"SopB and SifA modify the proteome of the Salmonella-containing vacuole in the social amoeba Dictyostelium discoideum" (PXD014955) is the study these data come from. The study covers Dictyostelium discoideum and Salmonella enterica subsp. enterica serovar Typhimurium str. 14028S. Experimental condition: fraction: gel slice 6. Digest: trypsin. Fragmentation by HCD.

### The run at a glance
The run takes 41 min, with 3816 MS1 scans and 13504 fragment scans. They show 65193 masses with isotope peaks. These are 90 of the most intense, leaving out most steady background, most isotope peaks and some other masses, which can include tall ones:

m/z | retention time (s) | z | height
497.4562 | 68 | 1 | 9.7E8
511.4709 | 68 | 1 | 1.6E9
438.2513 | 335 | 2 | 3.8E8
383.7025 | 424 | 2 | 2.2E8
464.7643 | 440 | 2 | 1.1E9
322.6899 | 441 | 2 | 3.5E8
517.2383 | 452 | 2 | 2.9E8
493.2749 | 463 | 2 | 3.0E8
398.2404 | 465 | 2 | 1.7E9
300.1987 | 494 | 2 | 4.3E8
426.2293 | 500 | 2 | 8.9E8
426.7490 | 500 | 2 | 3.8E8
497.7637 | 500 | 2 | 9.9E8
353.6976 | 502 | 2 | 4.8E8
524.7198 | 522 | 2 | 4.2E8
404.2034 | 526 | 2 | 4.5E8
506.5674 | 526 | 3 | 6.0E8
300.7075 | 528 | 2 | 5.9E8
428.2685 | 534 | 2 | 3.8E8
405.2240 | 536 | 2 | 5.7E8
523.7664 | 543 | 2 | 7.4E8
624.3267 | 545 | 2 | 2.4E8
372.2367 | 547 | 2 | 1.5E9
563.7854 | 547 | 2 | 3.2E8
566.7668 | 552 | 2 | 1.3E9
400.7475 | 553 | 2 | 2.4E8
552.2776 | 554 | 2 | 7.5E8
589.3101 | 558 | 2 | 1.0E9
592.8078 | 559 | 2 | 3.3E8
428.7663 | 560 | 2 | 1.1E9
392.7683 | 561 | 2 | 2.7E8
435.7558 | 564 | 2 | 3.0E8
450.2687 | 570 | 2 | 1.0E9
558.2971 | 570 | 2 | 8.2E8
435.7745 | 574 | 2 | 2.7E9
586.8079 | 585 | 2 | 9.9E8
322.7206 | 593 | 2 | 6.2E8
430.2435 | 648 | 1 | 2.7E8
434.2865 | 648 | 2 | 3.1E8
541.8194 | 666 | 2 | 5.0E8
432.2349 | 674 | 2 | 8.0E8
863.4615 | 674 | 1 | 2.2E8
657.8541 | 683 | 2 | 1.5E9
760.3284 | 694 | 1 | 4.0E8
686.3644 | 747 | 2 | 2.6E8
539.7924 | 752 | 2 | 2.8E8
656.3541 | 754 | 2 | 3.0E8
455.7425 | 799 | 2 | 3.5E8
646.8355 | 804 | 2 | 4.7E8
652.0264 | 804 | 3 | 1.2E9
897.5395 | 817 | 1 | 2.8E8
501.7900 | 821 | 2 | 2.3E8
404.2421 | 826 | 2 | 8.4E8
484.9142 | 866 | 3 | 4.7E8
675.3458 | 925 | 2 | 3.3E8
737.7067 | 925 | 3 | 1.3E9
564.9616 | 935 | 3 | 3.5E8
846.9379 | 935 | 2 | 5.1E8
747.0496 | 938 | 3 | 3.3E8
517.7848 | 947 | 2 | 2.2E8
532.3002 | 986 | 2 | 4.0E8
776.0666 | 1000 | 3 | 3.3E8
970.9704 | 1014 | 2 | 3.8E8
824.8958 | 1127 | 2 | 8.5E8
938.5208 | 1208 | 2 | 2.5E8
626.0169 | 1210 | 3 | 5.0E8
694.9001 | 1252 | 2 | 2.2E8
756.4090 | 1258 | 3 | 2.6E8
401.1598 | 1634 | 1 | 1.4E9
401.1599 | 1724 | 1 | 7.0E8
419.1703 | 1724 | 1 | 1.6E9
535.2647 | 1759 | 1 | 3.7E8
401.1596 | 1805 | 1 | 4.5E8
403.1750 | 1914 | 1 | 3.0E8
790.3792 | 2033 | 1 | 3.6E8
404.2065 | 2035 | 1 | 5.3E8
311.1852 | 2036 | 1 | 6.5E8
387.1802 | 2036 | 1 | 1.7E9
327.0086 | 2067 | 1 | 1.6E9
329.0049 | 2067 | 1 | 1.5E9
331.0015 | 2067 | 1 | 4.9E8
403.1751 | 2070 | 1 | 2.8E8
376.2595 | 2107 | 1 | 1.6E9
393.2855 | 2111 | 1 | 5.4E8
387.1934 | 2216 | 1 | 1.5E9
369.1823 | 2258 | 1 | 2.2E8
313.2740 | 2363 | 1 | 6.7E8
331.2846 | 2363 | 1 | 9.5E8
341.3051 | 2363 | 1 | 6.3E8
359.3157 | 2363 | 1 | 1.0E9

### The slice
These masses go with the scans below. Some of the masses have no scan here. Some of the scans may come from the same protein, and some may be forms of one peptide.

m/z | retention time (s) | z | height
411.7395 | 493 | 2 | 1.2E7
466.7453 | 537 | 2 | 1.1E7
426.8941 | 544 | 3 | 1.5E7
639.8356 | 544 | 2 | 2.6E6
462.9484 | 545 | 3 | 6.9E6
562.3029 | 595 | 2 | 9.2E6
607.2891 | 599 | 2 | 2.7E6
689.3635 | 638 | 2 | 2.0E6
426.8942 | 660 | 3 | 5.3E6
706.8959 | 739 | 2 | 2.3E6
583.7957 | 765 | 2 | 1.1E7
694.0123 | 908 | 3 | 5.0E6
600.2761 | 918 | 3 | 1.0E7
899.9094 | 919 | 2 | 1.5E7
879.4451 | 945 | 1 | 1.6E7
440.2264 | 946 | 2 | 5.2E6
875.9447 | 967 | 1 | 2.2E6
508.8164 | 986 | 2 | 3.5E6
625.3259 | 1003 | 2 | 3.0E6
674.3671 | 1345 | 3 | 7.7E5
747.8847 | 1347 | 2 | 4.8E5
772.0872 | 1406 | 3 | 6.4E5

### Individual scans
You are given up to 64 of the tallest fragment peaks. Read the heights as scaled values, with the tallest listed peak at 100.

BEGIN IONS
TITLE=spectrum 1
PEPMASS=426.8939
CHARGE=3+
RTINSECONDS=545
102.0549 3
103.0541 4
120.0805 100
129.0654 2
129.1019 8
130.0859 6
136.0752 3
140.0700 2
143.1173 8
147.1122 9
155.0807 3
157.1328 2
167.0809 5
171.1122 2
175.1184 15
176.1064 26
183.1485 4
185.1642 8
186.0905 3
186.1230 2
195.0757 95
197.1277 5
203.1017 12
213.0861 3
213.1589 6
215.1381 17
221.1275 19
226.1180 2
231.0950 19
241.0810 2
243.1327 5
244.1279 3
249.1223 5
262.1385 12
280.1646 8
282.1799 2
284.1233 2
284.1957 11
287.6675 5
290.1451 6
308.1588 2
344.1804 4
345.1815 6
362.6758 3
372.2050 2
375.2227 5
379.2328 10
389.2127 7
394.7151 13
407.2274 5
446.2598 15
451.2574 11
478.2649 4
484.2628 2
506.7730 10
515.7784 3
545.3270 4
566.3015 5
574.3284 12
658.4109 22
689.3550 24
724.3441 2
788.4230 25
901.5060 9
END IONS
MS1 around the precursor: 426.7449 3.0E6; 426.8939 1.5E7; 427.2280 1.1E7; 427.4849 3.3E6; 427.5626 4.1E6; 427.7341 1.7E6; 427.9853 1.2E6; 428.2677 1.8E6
Explained peaks:
- 120.0805: immonium F
- 788.4230: y6
- 689.3550: y5
- 221.1275: a2
- 231.0950: TE internal
- 215.1381: EI-CO internal
- 175.1184: y1
- 394.7151: y6^2
- 574.3284: y4
- 203.1017: TE-CO internal
- 451.2574: y7^2
- 506.7730: y8-H2O^2
- 901.5060: y7
- 185.1642: IV-CO internal
- 389.2127: y3
- 213.1589: IV internal
- 345.1815: y5^2
- 290.1451: y2
- 243.1327: EI internal
- 249.1223: b2
- 287.6675: y4^2
- 566.3015: y9^2
- 344.1804: TEI internal
- 515.7784: y8^2
- 102.0549: immonium E
- 213.0861: TE-H2O internal
Top candidate: FTEIVDK[+57.0215]VDR
Estimated confidence: highly likely, 90%
Source protein: Elongation factor 1-alpha (eef1a1, P0CT31)

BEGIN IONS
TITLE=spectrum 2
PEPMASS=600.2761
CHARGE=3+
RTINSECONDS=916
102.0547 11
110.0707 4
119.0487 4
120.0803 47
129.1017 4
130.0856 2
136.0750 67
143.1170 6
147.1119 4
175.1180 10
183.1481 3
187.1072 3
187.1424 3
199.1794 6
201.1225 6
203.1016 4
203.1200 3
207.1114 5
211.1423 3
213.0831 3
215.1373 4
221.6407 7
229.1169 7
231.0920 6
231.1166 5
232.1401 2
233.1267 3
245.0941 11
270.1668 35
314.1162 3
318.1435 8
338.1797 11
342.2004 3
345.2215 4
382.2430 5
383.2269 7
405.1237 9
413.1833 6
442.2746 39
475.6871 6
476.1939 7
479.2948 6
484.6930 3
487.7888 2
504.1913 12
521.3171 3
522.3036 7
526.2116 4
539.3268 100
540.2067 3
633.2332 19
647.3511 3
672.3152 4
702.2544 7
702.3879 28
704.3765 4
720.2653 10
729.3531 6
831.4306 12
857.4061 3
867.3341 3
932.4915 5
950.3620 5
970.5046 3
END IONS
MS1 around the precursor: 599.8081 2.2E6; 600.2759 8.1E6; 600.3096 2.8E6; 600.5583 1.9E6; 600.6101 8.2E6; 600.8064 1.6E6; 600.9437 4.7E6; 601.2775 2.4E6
Explained peaks:
- 539.3268: y5
- 136.0750: immonium Y
- 120.0803: immonium F
- 442.2746: y4
- 270.1668: y5^2
- 702.3879: y6
- 633.2332: b5
- 504.1913: b4
- 831.4306: y7
- 245.0941: b2
- 102.0547: immonium E
- 175.1180: y1
- 720.2653: b6
- 405.1237: b3
- 229.1169: VE internal
- 522.3036: y5-NH3
- 702.2544: b6-H2O
- 476.1939: a4
- 221.6407: y4^2
- 201.1225: VE-CO internal
- 950.3620: b8-H2O
- 345.2215: y3
- 211.1423: PL internal
- 867.3341: b7
- 183.1481: PL-CO internal
- 232.1401: y2
Top candidate: PM[+15.9949]C[+57.0215]VESFTEYPPLGR
Estimated confidence: almost certain, 99%
Source protein: Elongation factor 1-alpha (eef1a1, P0CT31)

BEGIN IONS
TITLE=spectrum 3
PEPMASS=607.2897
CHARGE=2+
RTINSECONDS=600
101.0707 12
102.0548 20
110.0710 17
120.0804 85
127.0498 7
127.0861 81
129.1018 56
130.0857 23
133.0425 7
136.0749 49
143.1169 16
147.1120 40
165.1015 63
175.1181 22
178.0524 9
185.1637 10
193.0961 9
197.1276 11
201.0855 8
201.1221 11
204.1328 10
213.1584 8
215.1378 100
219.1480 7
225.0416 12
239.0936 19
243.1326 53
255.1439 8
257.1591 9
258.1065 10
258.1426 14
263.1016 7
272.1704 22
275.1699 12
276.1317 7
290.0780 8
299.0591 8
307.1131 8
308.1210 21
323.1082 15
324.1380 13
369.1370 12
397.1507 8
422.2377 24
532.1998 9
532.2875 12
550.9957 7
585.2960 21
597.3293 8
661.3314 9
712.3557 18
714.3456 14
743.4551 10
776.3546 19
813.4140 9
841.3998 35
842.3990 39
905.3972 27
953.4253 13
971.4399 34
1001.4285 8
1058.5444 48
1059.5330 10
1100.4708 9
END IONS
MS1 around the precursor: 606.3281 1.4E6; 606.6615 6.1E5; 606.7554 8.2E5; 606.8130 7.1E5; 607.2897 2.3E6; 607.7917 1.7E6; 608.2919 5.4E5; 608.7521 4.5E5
Explained peaks:
- 215.1378: a2
- 120.0804: immonium F
- 129.1018: y1-H2O
- 243.1326: b2
- 136.0749: immonium Y
- 147.1120: y1
- 842.3990: y7
- 971.4399: y8
- 422.2377: y3
- 130.0857: y1-NH3
- 585.2960: y4
- 102.0548: immonium E
- 714.3456: y5
- 258.1426: y2-NH3
- 953.4253: y8-H2O
- 275.1699: y2
- 101.0707: immonium Q
- 258.1065: EGA internal
- 257.1591: y2-H2O
Top candidate: LEEGAEYFQK
Estimated confidence: almost certain, 99%
Source protein: Uncharacterized protein (DDB_G0268116, Q55FH3)

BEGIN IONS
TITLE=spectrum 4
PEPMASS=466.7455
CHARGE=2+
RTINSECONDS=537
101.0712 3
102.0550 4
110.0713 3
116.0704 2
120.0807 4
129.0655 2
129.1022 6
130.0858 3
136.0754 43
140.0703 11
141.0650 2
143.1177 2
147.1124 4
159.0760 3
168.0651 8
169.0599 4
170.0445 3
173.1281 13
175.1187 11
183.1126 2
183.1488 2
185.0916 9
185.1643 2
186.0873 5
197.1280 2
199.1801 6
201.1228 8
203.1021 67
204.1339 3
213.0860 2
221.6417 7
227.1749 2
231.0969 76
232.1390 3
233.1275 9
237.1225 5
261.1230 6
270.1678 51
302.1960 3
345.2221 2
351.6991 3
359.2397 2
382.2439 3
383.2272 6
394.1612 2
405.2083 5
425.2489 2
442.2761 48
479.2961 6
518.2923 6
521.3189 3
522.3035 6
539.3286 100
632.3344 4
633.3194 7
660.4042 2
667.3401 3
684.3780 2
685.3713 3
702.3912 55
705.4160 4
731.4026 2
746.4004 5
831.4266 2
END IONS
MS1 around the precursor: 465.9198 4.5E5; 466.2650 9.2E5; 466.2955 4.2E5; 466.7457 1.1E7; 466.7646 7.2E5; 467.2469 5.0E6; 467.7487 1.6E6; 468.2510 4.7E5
Relative to scan 2, this peptide measures about 866.33 Da lighter. Recurring here: scan 2's y2, y3, y4, y4^2, y5, y5^2, y6 and y7.
Explained peaks:
- 539.3286: y5
- 231.0969: b2
- 203.1021: a2
- 702.3912: y6
- 270.1678: y5^2
- 442.2761: y4
- 136.0754: immonium Y
- 175.1187: y1
- 233.1275: YP-CO internal
- 221.6417: y4^2
- 522.3035: y5-NH3
- 261.1230: YP internal
- 102.0550: immonium E
- 232.1390: y2
- 685.3713: y6-NH3
- 351.6991: y6^2
- 213.0860: b2-H2O
- 394.1612: b3
- 345.2221: y3
- 831.4266: y7
- 425.2489: y4-NH3
Top candidate: TEYPPLGR
Estimated confidence: almost certain, 99%
Source protein: Elongation factor 1-alpha (eef1a1, P0CT31)

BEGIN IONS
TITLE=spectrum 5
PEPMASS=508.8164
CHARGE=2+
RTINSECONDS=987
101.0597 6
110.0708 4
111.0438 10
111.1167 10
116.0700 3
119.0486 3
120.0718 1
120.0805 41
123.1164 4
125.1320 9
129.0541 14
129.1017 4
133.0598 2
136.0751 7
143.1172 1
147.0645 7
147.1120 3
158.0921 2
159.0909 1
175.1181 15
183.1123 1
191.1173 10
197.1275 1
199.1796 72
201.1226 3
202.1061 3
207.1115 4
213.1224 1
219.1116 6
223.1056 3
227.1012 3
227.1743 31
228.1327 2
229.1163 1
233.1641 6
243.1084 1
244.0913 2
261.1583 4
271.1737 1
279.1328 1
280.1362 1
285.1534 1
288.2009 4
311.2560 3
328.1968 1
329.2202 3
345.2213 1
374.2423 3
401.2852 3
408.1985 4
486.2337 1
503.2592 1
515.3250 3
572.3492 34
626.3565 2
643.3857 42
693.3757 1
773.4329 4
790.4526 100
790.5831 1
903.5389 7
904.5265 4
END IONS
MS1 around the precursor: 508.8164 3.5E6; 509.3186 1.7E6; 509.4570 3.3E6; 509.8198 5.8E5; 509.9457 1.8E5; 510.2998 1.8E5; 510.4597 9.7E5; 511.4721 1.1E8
Explained peaks:
- 790.4526: y7
- 199.1796: a2
- 643.3857: y6
- 120.0805: immonium F
- 572.3492: y5
- 227.1743: b2
- 175.1181: y1
- 191.1173: FA-CO internal
- 903.5389: y8
- 219.1116: FA internal
- 233.1641: LF-CO internal
- 261.1583: LF internal
- 773.4329: y7-NH3
- 288.2009: y2
- 515.3250: y4
- 374.2423: b3
- 401.2852: y3
- 626.3565: y6-NH3
- 228.1327: NL internal
- 158.0921: y1-NH3
- 271.1737: y2-NH3
- 285.1534: GNL internal
- 243.1084: AGN internal
Top candidate: LLFAGNLIR
Estimated confidence: almost certain, 99%
Source protein: Lipopolysaccharide biosynthesis protein RfbH (rfbH, P26398, Salmonella typhimurium)

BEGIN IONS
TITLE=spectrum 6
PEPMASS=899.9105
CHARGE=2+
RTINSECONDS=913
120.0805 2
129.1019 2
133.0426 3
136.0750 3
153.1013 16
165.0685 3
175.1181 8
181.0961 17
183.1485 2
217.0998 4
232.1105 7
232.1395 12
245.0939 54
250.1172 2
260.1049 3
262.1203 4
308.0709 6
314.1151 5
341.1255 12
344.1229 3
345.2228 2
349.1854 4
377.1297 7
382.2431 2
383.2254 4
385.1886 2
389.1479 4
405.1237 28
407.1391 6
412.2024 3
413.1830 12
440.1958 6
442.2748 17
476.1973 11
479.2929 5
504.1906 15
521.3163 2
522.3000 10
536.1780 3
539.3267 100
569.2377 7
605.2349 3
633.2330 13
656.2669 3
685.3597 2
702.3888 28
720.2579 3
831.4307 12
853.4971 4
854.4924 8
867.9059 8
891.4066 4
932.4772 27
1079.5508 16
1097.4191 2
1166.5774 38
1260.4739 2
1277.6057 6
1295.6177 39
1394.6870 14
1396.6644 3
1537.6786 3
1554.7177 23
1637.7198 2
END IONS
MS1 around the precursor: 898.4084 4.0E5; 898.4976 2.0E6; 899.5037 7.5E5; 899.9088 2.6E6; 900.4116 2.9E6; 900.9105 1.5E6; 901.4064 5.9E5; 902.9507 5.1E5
The same neutral mass as scan 2, in a different charge state and at about the same time. Recurring here: that scan's b6, y1, y2, y3, y4, y5, y6 and y7.
Explained peaks:
- 539.3267: y5
- 245.0939: b2
- 1295.6177: y11
- 1166.5774: y10
- 405.1237: b3
- 702.3888: y6
- 932.4772: y8
- 1554.7177: y13
- 181.0961: b2-CH4SO
- 442.2748: y4
- 1079.5508: y9
- 504.1906: b4
- 1394.6870: y12
- 633.2330: b5
- 341.1255: b3-CH4SO
- 232.1395: y2
- 831.4307: y7
- 476.1973: a4
- 522.3000: y5-NH3
- 175.1181: y1
- 867.9059: precursor-CH4SO^2
- 377.1297: a3
- 232.1105: C[+57.0215]V-CO internal
- 569.2377: b5-CH4SO
- 407.1391: M[+15.9949]C[+57.0215]V internal
- 308.0709: M[+15.9949]C[+57.0215] internal
- 440.1958: b4-CH4SO
- 1277.6057: y11-H2O
- 217.0998: a2
- 389.1479: C[+57.0215]VE internal
- 133.0426: immonium C(cam)
- 720.2579: b6
- 536.1780: M[+15.9949]C[+57.0215]VE internal
- 136.0750: immonium Y
- 260.1049: C[+57.0215]V internal
- 605.2349: a5
- 656.2669: b6-CH4SO
- 1537.6786: y13-NH3
- 345.2228: y3
- 1260.4739: b10
- 120.0805: immonium F
- 685.3597: y6-NH3
- 1097.4191: b9
Top candidate: PM[+15.9949]C[+57.0215]VESFTEYPPLGR
Estimated confidence: almost certain, 99%
Source protein: Elongation factor 1-alpha (eef1a1, P0CT31)

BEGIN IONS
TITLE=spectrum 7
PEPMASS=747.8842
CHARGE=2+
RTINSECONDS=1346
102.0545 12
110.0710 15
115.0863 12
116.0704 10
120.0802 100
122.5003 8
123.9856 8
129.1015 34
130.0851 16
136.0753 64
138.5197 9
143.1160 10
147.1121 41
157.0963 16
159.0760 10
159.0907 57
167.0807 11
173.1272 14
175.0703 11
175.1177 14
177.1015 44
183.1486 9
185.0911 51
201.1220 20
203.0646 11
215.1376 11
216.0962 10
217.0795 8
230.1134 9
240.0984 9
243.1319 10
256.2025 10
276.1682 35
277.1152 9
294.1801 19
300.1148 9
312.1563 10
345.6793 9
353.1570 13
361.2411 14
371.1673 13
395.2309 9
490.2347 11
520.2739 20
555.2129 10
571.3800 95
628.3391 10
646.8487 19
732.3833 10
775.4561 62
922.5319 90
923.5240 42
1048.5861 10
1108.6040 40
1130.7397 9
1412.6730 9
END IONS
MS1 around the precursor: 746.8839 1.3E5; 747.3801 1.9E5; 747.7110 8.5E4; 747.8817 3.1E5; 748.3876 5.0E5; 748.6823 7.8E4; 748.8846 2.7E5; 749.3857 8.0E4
Explained peaks:
- 120.0802: immonium F
- 571.3800: y5
- 922.5319: y8
- 775.4561: y7
- 159.0907: immonium W
- 185.0911: PS internal
- 147.1121: y1
- 1108.6040: y9
- 129.1015: y1-H2O
- 646.8487: y11^2
- 157.0963: PS-CO internal
- 130.0851: y1-NH3
- 361.2411: y3
- 353.1570: PSW-H2O internal
- 371.1673: PSW internal
- 175.0703: a2
- 215.1376: IT internal
- 167.0807: PS-H2O internal
- 203.0646: b2
- 555.2129: b5-H2O
- 300.1148: b3
Top candidate: SDPSWFGFPITLK
Estimated confidence: almost certain, 98%
Source protein: Lipopolysaccharide biosynthesis protein RfbH (rfbH, P26398, Salmonella typhimurium)

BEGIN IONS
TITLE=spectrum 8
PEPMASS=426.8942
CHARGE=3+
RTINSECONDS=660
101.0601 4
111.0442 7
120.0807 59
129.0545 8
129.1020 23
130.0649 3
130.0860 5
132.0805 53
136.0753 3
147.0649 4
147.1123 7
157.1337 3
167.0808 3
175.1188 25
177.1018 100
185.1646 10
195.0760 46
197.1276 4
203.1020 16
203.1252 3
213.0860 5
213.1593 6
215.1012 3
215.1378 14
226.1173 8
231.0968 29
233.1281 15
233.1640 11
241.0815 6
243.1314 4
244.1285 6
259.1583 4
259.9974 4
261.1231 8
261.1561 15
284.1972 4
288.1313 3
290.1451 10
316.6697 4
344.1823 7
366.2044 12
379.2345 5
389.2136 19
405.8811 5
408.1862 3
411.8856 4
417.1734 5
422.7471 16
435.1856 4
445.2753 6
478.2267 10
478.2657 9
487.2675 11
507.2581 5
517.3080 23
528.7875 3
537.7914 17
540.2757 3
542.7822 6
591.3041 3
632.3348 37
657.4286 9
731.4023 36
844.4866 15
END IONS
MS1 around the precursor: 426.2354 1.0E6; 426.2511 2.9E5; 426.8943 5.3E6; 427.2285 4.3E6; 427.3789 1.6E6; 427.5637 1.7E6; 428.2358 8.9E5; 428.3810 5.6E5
The same precursor as scan 1, but 2 min later. A modification may sit on another residue here, which would move the fragments between the two sites. The peaks in common include scan 1's y1, y2 and y3.
Explained peaks:
- 177.1018: a1
- 120.0807: immonium F
- 632.3348: y5
- 731.4023: y6
- 231.0968: TE internal
- 175.1188: y1
- 517.3080: y4
- 389.2136: y3
- 537.7914: y9^2
- 203.1020: TE-CO internal
- 422.7471: y7^2
- 844.4866: y7
- 215.1378: EI-CO internal
- 366.2044: y6^2
- 487.2675: y8^2
- 290.1451: y2
- 185.1646: IV-CO internal
- 478.2657: y8-H2O^2
- 344.1823: TEI internal
- 213.1593: IV internal
- 244.1285: DK internal
- 213.0860: TE-H2O internal
- 417.1734: b3-H2O
- 316.6697: y5^2
- 243.1314: EI internal
- 435.1856: b3
- 259.1583: y4^2
- 215.1012: VD internal
- 288.1313: b2-H2O
- 528.7875: y9-H2O^2
Top candidate: [+57.0215]-FTEIVDKVDR
Estimated confidence: highly likely, 85%
Source protein: Elongation factor 1-alpha (eef1a1, P0CT31)

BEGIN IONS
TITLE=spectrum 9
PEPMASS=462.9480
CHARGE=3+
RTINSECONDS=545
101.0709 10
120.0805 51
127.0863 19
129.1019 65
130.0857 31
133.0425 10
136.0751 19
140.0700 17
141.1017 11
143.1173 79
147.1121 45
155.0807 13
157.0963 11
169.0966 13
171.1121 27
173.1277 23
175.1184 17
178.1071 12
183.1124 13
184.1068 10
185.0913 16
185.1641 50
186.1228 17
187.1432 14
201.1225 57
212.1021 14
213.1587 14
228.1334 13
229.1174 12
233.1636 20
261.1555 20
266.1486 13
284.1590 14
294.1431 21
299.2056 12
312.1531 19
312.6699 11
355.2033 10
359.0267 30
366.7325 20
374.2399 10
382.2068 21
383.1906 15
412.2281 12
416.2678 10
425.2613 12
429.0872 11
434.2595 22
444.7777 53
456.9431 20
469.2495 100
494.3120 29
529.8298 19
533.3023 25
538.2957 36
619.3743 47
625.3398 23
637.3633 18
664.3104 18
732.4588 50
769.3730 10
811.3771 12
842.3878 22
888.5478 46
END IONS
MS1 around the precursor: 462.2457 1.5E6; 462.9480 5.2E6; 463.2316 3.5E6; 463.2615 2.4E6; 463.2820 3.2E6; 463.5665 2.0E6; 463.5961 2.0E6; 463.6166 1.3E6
Explained peaks:
- 129.1019: y1-H2O
- 444.7777: y8^2
- 732.4588: y6
- 619.3743: y5
- 888.5478: y8
- 147.1121: y1
- 538.2957: b6-H2O
- 130.0857: y1-NH3
- 494.3120: y9^2
- 434.2595: y4
- 382.2068: b4-H2O
- 366.7325: y6^2
- 456.9431: precursor-H2O^3
- 312.1531: b3-NH3
- 529.8298: y10^2
- 637.3633: b7-H2O
- 383.1906: b4-NH3
- 212.1021: b2-H2O
- 228.1334: AVG internal
- 101.0709: a1
- 416.2678: y7^2
Top candidate: QTVAVGVIK[+57.0215]STVK
Estimated confidence: highly likely, 90%
Source protein: Elongation factor 1-alpha (eef1a1, P0CT31)

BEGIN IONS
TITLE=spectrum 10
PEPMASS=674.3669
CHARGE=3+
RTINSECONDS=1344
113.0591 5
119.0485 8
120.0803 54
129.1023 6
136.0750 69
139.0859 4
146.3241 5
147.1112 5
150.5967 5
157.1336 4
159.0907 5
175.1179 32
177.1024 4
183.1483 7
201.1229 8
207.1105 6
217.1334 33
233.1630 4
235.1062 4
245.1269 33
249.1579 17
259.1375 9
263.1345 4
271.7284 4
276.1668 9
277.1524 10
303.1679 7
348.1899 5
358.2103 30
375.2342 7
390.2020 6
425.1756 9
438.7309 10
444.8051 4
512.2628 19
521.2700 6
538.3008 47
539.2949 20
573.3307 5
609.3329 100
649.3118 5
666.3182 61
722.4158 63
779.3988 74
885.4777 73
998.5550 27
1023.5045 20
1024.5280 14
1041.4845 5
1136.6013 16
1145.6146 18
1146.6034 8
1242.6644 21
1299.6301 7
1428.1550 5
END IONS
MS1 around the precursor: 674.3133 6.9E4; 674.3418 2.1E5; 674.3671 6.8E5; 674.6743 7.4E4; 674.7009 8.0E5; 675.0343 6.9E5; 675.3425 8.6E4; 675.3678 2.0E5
Explained peaks:
- 609.3329: y5
- 779.3988: b7
- 885.4777: y7
- 136.0750: immonium Y
- 722.4158: y6
- 666.3182: b6
- 120.0803: immonium F
- 538.3008: y4
- 245.1269: PF internal
- 217.1334: PF-CO internal
- 175.1179: y1
- 358.2103: y3-NH3
- 998.5550: y8
- 1242.6644: y10
- 512.2628: b9^2
- 1145.6146: y9
- 249.1579: LY-CO internal
- 1136.6013: b10
- 438.7309: b8^2
- 277.1524: LY internal
- 259.1375: y2-NH3
- 425.1756: b4
- 276.1668: y2
- 201.1229: VT internal
- 375.2342: y3
- 521.2700: y4-NH3
- 207.1105: AY-CO internal
- 390.2020: b7^2
- 348.1899: YLA internal
- 235.1062: AY internal
Top candidate: TAHDLQIPFLYLAYVTR
Estimated confidence: almost certain, 99%
Source protein: Uncharacterized protein (gpt10, Q54UF6)

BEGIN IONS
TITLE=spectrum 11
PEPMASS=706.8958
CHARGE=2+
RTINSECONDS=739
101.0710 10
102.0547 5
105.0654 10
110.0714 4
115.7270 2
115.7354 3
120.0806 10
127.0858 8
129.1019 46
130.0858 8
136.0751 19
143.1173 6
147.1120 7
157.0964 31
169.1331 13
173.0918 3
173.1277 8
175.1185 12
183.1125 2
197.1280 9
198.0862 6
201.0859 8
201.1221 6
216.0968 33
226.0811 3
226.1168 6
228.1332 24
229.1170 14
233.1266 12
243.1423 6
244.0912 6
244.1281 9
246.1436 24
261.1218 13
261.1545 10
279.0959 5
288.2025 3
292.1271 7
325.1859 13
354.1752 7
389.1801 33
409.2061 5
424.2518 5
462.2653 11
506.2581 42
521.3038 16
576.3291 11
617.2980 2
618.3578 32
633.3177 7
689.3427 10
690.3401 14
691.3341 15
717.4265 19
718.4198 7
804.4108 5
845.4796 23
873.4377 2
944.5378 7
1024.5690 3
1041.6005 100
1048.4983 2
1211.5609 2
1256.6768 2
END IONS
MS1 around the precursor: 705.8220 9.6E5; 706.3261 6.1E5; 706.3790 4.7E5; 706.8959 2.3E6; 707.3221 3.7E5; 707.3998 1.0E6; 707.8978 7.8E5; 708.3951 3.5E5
Explained peaks:
- 1041.6005: y10
- 129.1019: a2
- 216.0968: SQ internal
- 618.3578: y6
- 157.0964: b2
- 228.1332: VQ internal
- 845.4796: y8
- 717.4265: y7
- 521.3038: y10^2
- 325.1859: QPV internal
- 169.1331: PV-CO internal
- 175.1185: y1
- 462.2653: y4
- 576.3291: y11-H2O^2
- 101.0710: immonium Q
- 244.1281: b3
- 197.1280: PV internal
- 173.1277: SL-CO internal
- 354.1752: b4-H2O
- 198.0862: SQ-H2O internal
- 226.1168: b3-H2O
- 201.1221: SL internal
- 424.2518: PVQV internal
- 1024.5690: y10-NH3
- 183.1125: SL-H2O internal
Top candidate: GVSQPVQVGVSLSR
Estimated confidence: almost certain, 99%
Source protein: Serine palmitoyltransferase 1 (sptA, Q55FL5)

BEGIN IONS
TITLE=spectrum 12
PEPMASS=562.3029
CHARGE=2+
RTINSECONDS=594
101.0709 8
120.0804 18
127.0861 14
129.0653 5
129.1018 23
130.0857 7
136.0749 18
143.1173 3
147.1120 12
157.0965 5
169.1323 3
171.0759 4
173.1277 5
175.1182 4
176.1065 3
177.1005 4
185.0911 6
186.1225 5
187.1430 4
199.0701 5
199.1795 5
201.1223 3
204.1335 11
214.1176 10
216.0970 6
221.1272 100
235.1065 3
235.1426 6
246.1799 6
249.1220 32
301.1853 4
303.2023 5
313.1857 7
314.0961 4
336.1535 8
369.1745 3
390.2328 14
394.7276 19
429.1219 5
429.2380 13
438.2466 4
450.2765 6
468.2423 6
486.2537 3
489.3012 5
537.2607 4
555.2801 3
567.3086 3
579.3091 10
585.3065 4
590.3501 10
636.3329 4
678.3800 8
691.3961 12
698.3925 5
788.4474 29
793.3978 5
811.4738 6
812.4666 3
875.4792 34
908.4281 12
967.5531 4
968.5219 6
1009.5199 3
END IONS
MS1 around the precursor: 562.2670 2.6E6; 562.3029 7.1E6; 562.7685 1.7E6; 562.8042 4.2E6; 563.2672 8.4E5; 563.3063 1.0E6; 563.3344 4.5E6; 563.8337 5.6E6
Explained peaks:
- 221.1272: a2
- 875.4792: y9
- 249.1220: b2
- 788.4474: y8
- 129.1018: y1-H2O
- 394.7276: y8^2
- 120.0804: immonium F
- 390.2328: y4
- 429.2380: y9-H2O^2
- 147.1120: y1
- 691.3961: y7
- 204.1335: y2
- 590.3501: y6
- 336.1535: b3
- 130.0857: y1-NH3
- 185.0911: SP internal
- 489.3012: y5
- 186.1225: y2-H2O
- 303.2023: y3
- 157.0965: VG internal
- 173.1277: TV-CO internal
- 438.2466: y9^2
- 201.1223: TV internal
- 235.1065: FS internal
- 486.2537: PTTVS internal
Top candidate: TFSPTTVSVGK
Estimated confidence: almost certain, 99%
Source protein: Protein transport protein Sec61 subunit alpha (sec61a, Q54XK2)

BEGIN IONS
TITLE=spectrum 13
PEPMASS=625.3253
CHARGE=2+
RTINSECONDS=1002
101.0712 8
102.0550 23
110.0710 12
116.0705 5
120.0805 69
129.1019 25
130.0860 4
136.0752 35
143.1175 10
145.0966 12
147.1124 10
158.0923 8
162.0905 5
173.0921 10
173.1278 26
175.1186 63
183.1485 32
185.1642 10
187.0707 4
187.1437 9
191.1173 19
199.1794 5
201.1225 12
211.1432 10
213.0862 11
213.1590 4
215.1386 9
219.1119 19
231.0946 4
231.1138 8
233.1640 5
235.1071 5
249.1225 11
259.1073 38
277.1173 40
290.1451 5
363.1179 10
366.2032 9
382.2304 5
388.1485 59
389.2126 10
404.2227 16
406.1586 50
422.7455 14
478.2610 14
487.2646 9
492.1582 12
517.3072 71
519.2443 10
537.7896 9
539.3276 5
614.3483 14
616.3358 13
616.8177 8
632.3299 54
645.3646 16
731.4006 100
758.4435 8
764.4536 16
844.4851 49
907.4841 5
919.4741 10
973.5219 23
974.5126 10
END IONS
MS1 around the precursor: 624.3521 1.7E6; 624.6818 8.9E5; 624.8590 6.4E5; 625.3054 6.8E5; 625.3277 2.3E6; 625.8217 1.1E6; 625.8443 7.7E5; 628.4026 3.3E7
Relative to scan 1, this peptide measures about 29.02 Da lighter. Shared peaks include scan 1's y1, y2 and y3.
Explained peaks:
- 731.4006: y6
- 517.3072: y4
- 120.0805: immonium F
- 175.1186: y1
- 388.1485: b3-H2O
- 632.3299: y5
- 406.1586: b3
- 844.4851: y7
- 277.1173: b2
- 259.1073: b2-H2O
- 973.5219: y8
- 102.0550: immonium E
- 422.7455: y7^2
- 478.2610: y8-H2O^2
- 213.0862: TE-H2O internal
- 249.1225: a2
- 519.2443: b4
- 389.2126: y3
- 185.1642: IV-CO internal
- 366.2032: y6^2
- 487.2646: y8^2
- 537.7896: y9^2
- 158.0923: y1-NH3
- 290.1451: y2
- 231.0946: TE internal
- 213.1590: IV internal
Top candidate: [+27.9949]-FTEIVDKVDR
Estimated confidence: highly likely, 85%
Source protein: Elongation factor 1-alpha (eef1a1, P0CT31)

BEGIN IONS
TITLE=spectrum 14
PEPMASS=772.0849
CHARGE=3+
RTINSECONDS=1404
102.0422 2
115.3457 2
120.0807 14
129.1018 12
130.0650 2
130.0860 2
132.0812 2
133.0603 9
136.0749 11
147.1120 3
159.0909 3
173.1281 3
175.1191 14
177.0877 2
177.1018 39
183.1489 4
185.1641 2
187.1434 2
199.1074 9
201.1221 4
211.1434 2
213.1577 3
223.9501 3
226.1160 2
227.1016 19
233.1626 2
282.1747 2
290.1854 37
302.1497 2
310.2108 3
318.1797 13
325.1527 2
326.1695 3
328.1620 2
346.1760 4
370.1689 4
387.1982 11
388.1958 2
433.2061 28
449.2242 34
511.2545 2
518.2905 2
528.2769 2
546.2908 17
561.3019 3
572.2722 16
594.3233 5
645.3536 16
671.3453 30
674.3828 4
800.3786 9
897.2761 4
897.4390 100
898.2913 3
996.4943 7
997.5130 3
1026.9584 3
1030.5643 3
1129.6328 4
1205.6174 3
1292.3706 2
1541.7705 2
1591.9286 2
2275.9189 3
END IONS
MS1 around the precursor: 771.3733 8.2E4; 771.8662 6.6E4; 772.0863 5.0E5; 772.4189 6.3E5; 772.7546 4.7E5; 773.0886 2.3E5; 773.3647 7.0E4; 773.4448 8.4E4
Explained peaks:
- 897.4390: y8
- 177.1018: a1
- 290.1854: a2
- 449.2242: y8^2
- 671.3453: y6
- 433.2061: b3
- 227.1016: PE internal
- 546.2908: b4
- 645.3536: b5
- 572.2722: y5
- 120.0807: immonium F
- 175.1191: y1
- 318.1797: b2
- 387.1982: y3
- 199.1074: PE-CO internal
- 800.3786: y7
- 996.4943: y9
- 594.3233: b10-H2O^2
- 346.1760: PFT internal
- 201.1221: SL internal
- 370.1689: y3-NH3
- 326.1695: VPE internal
- 213.1577: IV internal
- 310.2108: LVP internal
- 173.1281: SL-CO internal
- 1541.7705: y14
- 185.1641: IV-CO internal
- 226.1160: QP internal
- 328.1620: PFT-H2O internal
- 528.2769: b4-H2O
Top candidate: [+57.0215]-FLDIVKPFTSLVPEVGQPDR
Estimated confidence: more likely than not, 75%
Source protein: Protein transport protein Sec61 subunit alpha (sec61a, Q54XK2), if the peptide is right

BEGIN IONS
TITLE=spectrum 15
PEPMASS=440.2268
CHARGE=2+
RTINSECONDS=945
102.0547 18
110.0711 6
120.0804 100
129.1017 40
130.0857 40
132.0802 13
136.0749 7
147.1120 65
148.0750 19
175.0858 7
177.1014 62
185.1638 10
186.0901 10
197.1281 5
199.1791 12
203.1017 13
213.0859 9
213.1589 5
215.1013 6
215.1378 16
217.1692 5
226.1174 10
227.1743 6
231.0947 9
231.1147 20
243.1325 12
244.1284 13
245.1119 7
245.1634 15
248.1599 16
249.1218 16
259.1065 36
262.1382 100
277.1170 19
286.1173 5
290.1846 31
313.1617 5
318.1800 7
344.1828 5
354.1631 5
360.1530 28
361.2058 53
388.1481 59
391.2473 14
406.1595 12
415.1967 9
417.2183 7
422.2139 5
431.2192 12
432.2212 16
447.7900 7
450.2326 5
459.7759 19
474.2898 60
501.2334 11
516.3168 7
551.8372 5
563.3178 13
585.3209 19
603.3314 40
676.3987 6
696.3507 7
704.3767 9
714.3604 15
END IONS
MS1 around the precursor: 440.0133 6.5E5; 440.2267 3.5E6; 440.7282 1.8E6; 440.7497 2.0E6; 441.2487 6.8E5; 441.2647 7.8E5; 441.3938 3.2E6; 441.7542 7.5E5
Relative to scan 13, the neutral mass is about 370.20 Da lighter. Shared peaks include that scan's b2 and b3. Shifted by that mass: that scan's y4 to 147.1120 (y1 here), y5 to 262.1382 (y2 here), y6 to 361.2058 (y3 here), y7 to 474.2898 (y4 here), y8 to 603.3314 (y5 here).
Explained peaks:
- 262.1382: y2
- 120.0804: immonium F
- 147.1120: y1
- 474.2898: y4
- 388.1481: b3-H2O
- 361.2058: y3
- 129.1017: y1-H2O
- 130.0857: y1-NH3
- 603.3314: y5
- 259.1065: b2-H2O
- 585.3209: y5-H2O
- 148.0750: a1
- 277.1170: b2
- 102.0547: immonium E
- 215.1378: EI-CO internal
- 249.1218: a2
- 203.1017: TE-CO internal
- 244.1284: y2-H2O
- 406.1595: b3
- 431.2192: precursor-H2O^2
- 243.1325: EI internal
- 501.2334: b4-H2O
- 185.1638: IV-CO internal
- 213.0859: TE-H2O internal
- 704.3767: y6
- 231.0947: TE internal
- 245.1119: y2-NH3
- 215.1013: VD internal
- 344.1828: y3-NH3
- 213.1589: IV internal
Top candidate: [+27.9949]-FTEIVDK
Estimated confidence: highly likely, 85%
Source protein: Elongation factor 1-alpha (eef1a1, P0CT31)

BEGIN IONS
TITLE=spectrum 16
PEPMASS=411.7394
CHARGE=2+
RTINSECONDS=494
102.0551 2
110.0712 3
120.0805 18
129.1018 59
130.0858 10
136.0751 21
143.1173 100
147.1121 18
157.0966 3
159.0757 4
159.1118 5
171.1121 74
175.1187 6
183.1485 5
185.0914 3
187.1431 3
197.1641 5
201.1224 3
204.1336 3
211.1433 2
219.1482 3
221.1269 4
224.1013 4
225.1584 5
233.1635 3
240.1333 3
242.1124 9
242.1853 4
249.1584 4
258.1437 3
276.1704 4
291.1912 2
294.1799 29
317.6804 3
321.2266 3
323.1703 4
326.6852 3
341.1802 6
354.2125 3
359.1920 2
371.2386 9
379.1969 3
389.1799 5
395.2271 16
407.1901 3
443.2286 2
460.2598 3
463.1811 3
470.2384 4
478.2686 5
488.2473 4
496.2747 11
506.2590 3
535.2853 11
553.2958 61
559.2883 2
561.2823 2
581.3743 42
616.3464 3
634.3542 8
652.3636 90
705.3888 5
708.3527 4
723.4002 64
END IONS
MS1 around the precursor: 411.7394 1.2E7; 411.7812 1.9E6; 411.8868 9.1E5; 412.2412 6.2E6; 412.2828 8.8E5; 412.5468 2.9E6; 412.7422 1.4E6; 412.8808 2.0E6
Explained peaks:
- 143.1173: a2
- 652.3636: y6
- 171.1121: b2
- 723.4002: y7
- 553.2958: y5
- 129.1018: y1-H2O
- 294.1799: y2
- 147.1121: y1
- 120.0805: immonium F
- 395.2271: y3
- 496.2747: y4
- 535.2853: y5-H2O
- 130.0858: y1-NH3
- 634.3542: y6-H2O
- 705.3888: y7-H2O
- 478.2686: y4-H2O
- 276.1704: y2-H2O
- 159.0757: GT internal
- 242.1853: a3
- 157.0966: VG internal
- 317.6804: y6-H2O^2
- 240.1333: VGT-H2O internal
- 258.1437: VGT internal
- 407.1901: GTTF internal
- 326.6852: y6^2
- 359.1920: VGTT internal
Top candidate: VAVGTTFK
Estimated confidence: almost certain, 99%
Source protein: Protein disulfide-isomerase 2 (pdi2, Q54EN4)

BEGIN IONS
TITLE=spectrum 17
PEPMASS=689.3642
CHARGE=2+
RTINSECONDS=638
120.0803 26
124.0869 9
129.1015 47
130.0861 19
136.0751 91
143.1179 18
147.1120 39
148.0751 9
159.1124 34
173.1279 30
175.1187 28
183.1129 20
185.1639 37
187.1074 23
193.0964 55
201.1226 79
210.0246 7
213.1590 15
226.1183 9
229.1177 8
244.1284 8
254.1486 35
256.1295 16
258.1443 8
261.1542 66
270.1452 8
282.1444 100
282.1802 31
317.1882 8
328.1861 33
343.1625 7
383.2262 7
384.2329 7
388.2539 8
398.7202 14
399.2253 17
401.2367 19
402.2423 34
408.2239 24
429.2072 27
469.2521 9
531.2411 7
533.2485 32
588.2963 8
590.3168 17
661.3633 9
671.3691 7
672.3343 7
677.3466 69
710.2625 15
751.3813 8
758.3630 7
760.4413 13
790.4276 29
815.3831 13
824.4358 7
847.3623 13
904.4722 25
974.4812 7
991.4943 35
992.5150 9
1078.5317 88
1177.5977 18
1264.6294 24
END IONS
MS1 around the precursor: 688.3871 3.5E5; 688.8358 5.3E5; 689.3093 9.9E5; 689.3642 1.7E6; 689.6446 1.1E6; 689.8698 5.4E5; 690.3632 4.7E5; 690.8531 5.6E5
Explained peaks:
- 1078.5317: y10
- 201.1226: b2
- 677.3466: y6
- 129.1015: y1-H2O
- 147.1120: y1
- 991.4943: y9
- 282.1802: b3-H2O
- 173.1279: a2
- 790.4276: y7
- 904.4722: y8
- 1264.6294: y12
- 183.1129: b2-H2O
- 130.0861: y1-NH3
- 1177.5977: y11
- 590.3168: y5
- 588.2963: b6
- 388.2539: y3
- 974.4812: y9-NH3
Top candidate: ISVSSNLSSDQIK
Estimated confidence: almost certain, 99%
Source protein: Serine palmitoyltransferase 1 (sptA, Q55FL5)

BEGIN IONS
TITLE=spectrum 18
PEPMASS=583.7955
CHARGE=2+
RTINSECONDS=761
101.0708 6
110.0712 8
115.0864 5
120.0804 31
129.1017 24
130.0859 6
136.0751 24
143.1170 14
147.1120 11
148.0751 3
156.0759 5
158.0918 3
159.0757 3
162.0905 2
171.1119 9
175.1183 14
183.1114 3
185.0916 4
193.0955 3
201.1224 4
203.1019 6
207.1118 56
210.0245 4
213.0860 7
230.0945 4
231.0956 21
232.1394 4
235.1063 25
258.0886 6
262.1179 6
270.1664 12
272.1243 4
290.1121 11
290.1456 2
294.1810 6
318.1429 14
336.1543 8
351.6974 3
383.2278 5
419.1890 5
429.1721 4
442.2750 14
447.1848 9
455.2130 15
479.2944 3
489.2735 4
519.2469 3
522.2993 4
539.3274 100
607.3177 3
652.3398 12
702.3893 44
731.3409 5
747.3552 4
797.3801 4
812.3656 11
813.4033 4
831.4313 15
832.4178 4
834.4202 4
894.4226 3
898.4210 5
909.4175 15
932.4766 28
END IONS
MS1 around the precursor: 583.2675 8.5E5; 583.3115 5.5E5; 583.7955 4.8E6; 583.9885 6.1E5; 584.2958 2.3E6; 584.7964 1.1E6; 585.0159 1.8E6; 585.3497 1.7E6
Relative to scan 4, this peptide measures about 234.10 Da heavier. The peaks in common include that scan's y1, y2, y4, y5, y5^2, y6, y6^2 and y7.
Explained peaks:
- 539.3274: y5
- 207.1118: a2
- 702.3893: y6
- 120.0804: immonium F
- 932.4766: y8
- 235.1063: b2
- 136.0751: immonium Y
- 231.0956: TE internal
- 831.4313: y7
- 442.2750: y4
- 143.1170: LG-CO internal
- 175.1183: y1
- 318.1429: b3-H2O
- 270.1664: y5^2
- 171.1119: LG internal
- 447.1848: b4-H2O
- 336.1543: b3
- 213.0860: TE-H2O internal
- 203.1019: TE-CO internal
- 522.2993: y5-NH3
- 232.1394: y2
- 351.6974: y6^2
- 158.0918: y1-NH3
Top candidate: SFTEYPPLGR
Estimated confidence: almost certain, 99%
Source protein: Elongation factor 1-alpha (eef1a1, P0CT31)

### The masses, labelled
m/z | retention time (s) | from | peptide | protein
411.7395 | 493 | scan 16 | VAVGTTFK | pdi2
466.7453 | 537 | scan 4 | TEYPPLGR | eef1a1
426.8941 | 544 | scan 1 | FTEIVDK[+57.0215]VDR | eef1a1
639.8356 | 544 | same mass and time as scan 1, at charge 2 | FTEIVDK[+57.0215]VDR | eef1a1
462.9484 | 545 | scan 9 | QTVAVGVIK[+57.0215]STVK | eef1a1
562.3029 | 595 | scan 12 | TFSPTTVSVGK | sec61a
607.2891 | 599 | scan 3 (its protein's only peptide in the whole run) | LEEGAEYFQK | Uncharacterized protein (Q55FH3) (rests on one peptide)
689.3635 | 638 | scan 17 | ISVSSNLSSDQIK | sptA
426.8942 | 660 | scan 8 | [+57.0215]-FTEIVDKVDR | eef1a1
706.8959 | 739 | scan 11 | GVSQPVQVGVSLSR | sptA
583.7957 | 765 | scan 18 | SFTEYPPLGR | eef1a1
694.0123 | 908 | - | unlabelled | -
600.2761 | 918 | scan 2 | PM[+15.9949]C[+57.0215]VESFTEYPPLGR | eef1a1
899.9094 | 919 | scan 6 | PM[+15.9949]C[+57.0215]VESFTEYPPLGR | eef1a1
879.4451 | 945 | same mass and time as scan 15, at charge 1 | [+27.9949]-FTEIVDK | eef1a1
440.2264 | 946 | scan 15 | [+27.9949]-FTEIVDK | eef1a1
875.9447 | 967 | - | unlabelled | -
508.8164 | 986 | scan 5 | LLFAGNLIR | rfbH
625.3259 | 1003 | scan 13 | [+27.9949]-FTEIVDKVDR | eef1a1
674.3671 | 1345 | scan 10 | TAHDLQIPFLYLAYVTR | gpt10
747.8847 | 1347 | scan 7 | SDPSWFGFPITLK | rfbH
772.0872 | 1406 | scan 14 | [+57.0215]-FLDIVKPFTSLVPEVGQPDR (uncertain) | sec61a, if the peptide is right

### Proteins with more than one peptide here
- Scans 1, 2, 4, 6, 8, 9, 13, 15 and 18: 6 peptides of Elongation factor 1-alpha (eef1a1, P0CT31). These scans cover residues 360-369, 400-414 and 422-434 of its 453 residues.
- Scans 5 and 7: 2 peptides of Lipopolysaccharide biosynthesis protein RfbH (rfbH, P26398, Salmonella typhimurium). These scans cover residues 340-352 and 375-383 of its 437 residues.
- Scans 11 and 17: 2 peptides of Serine palmitoyltransferase 1 (sptA, Q55FL5). These scans cover residues 192-205 and 450-462 of its 479 residues.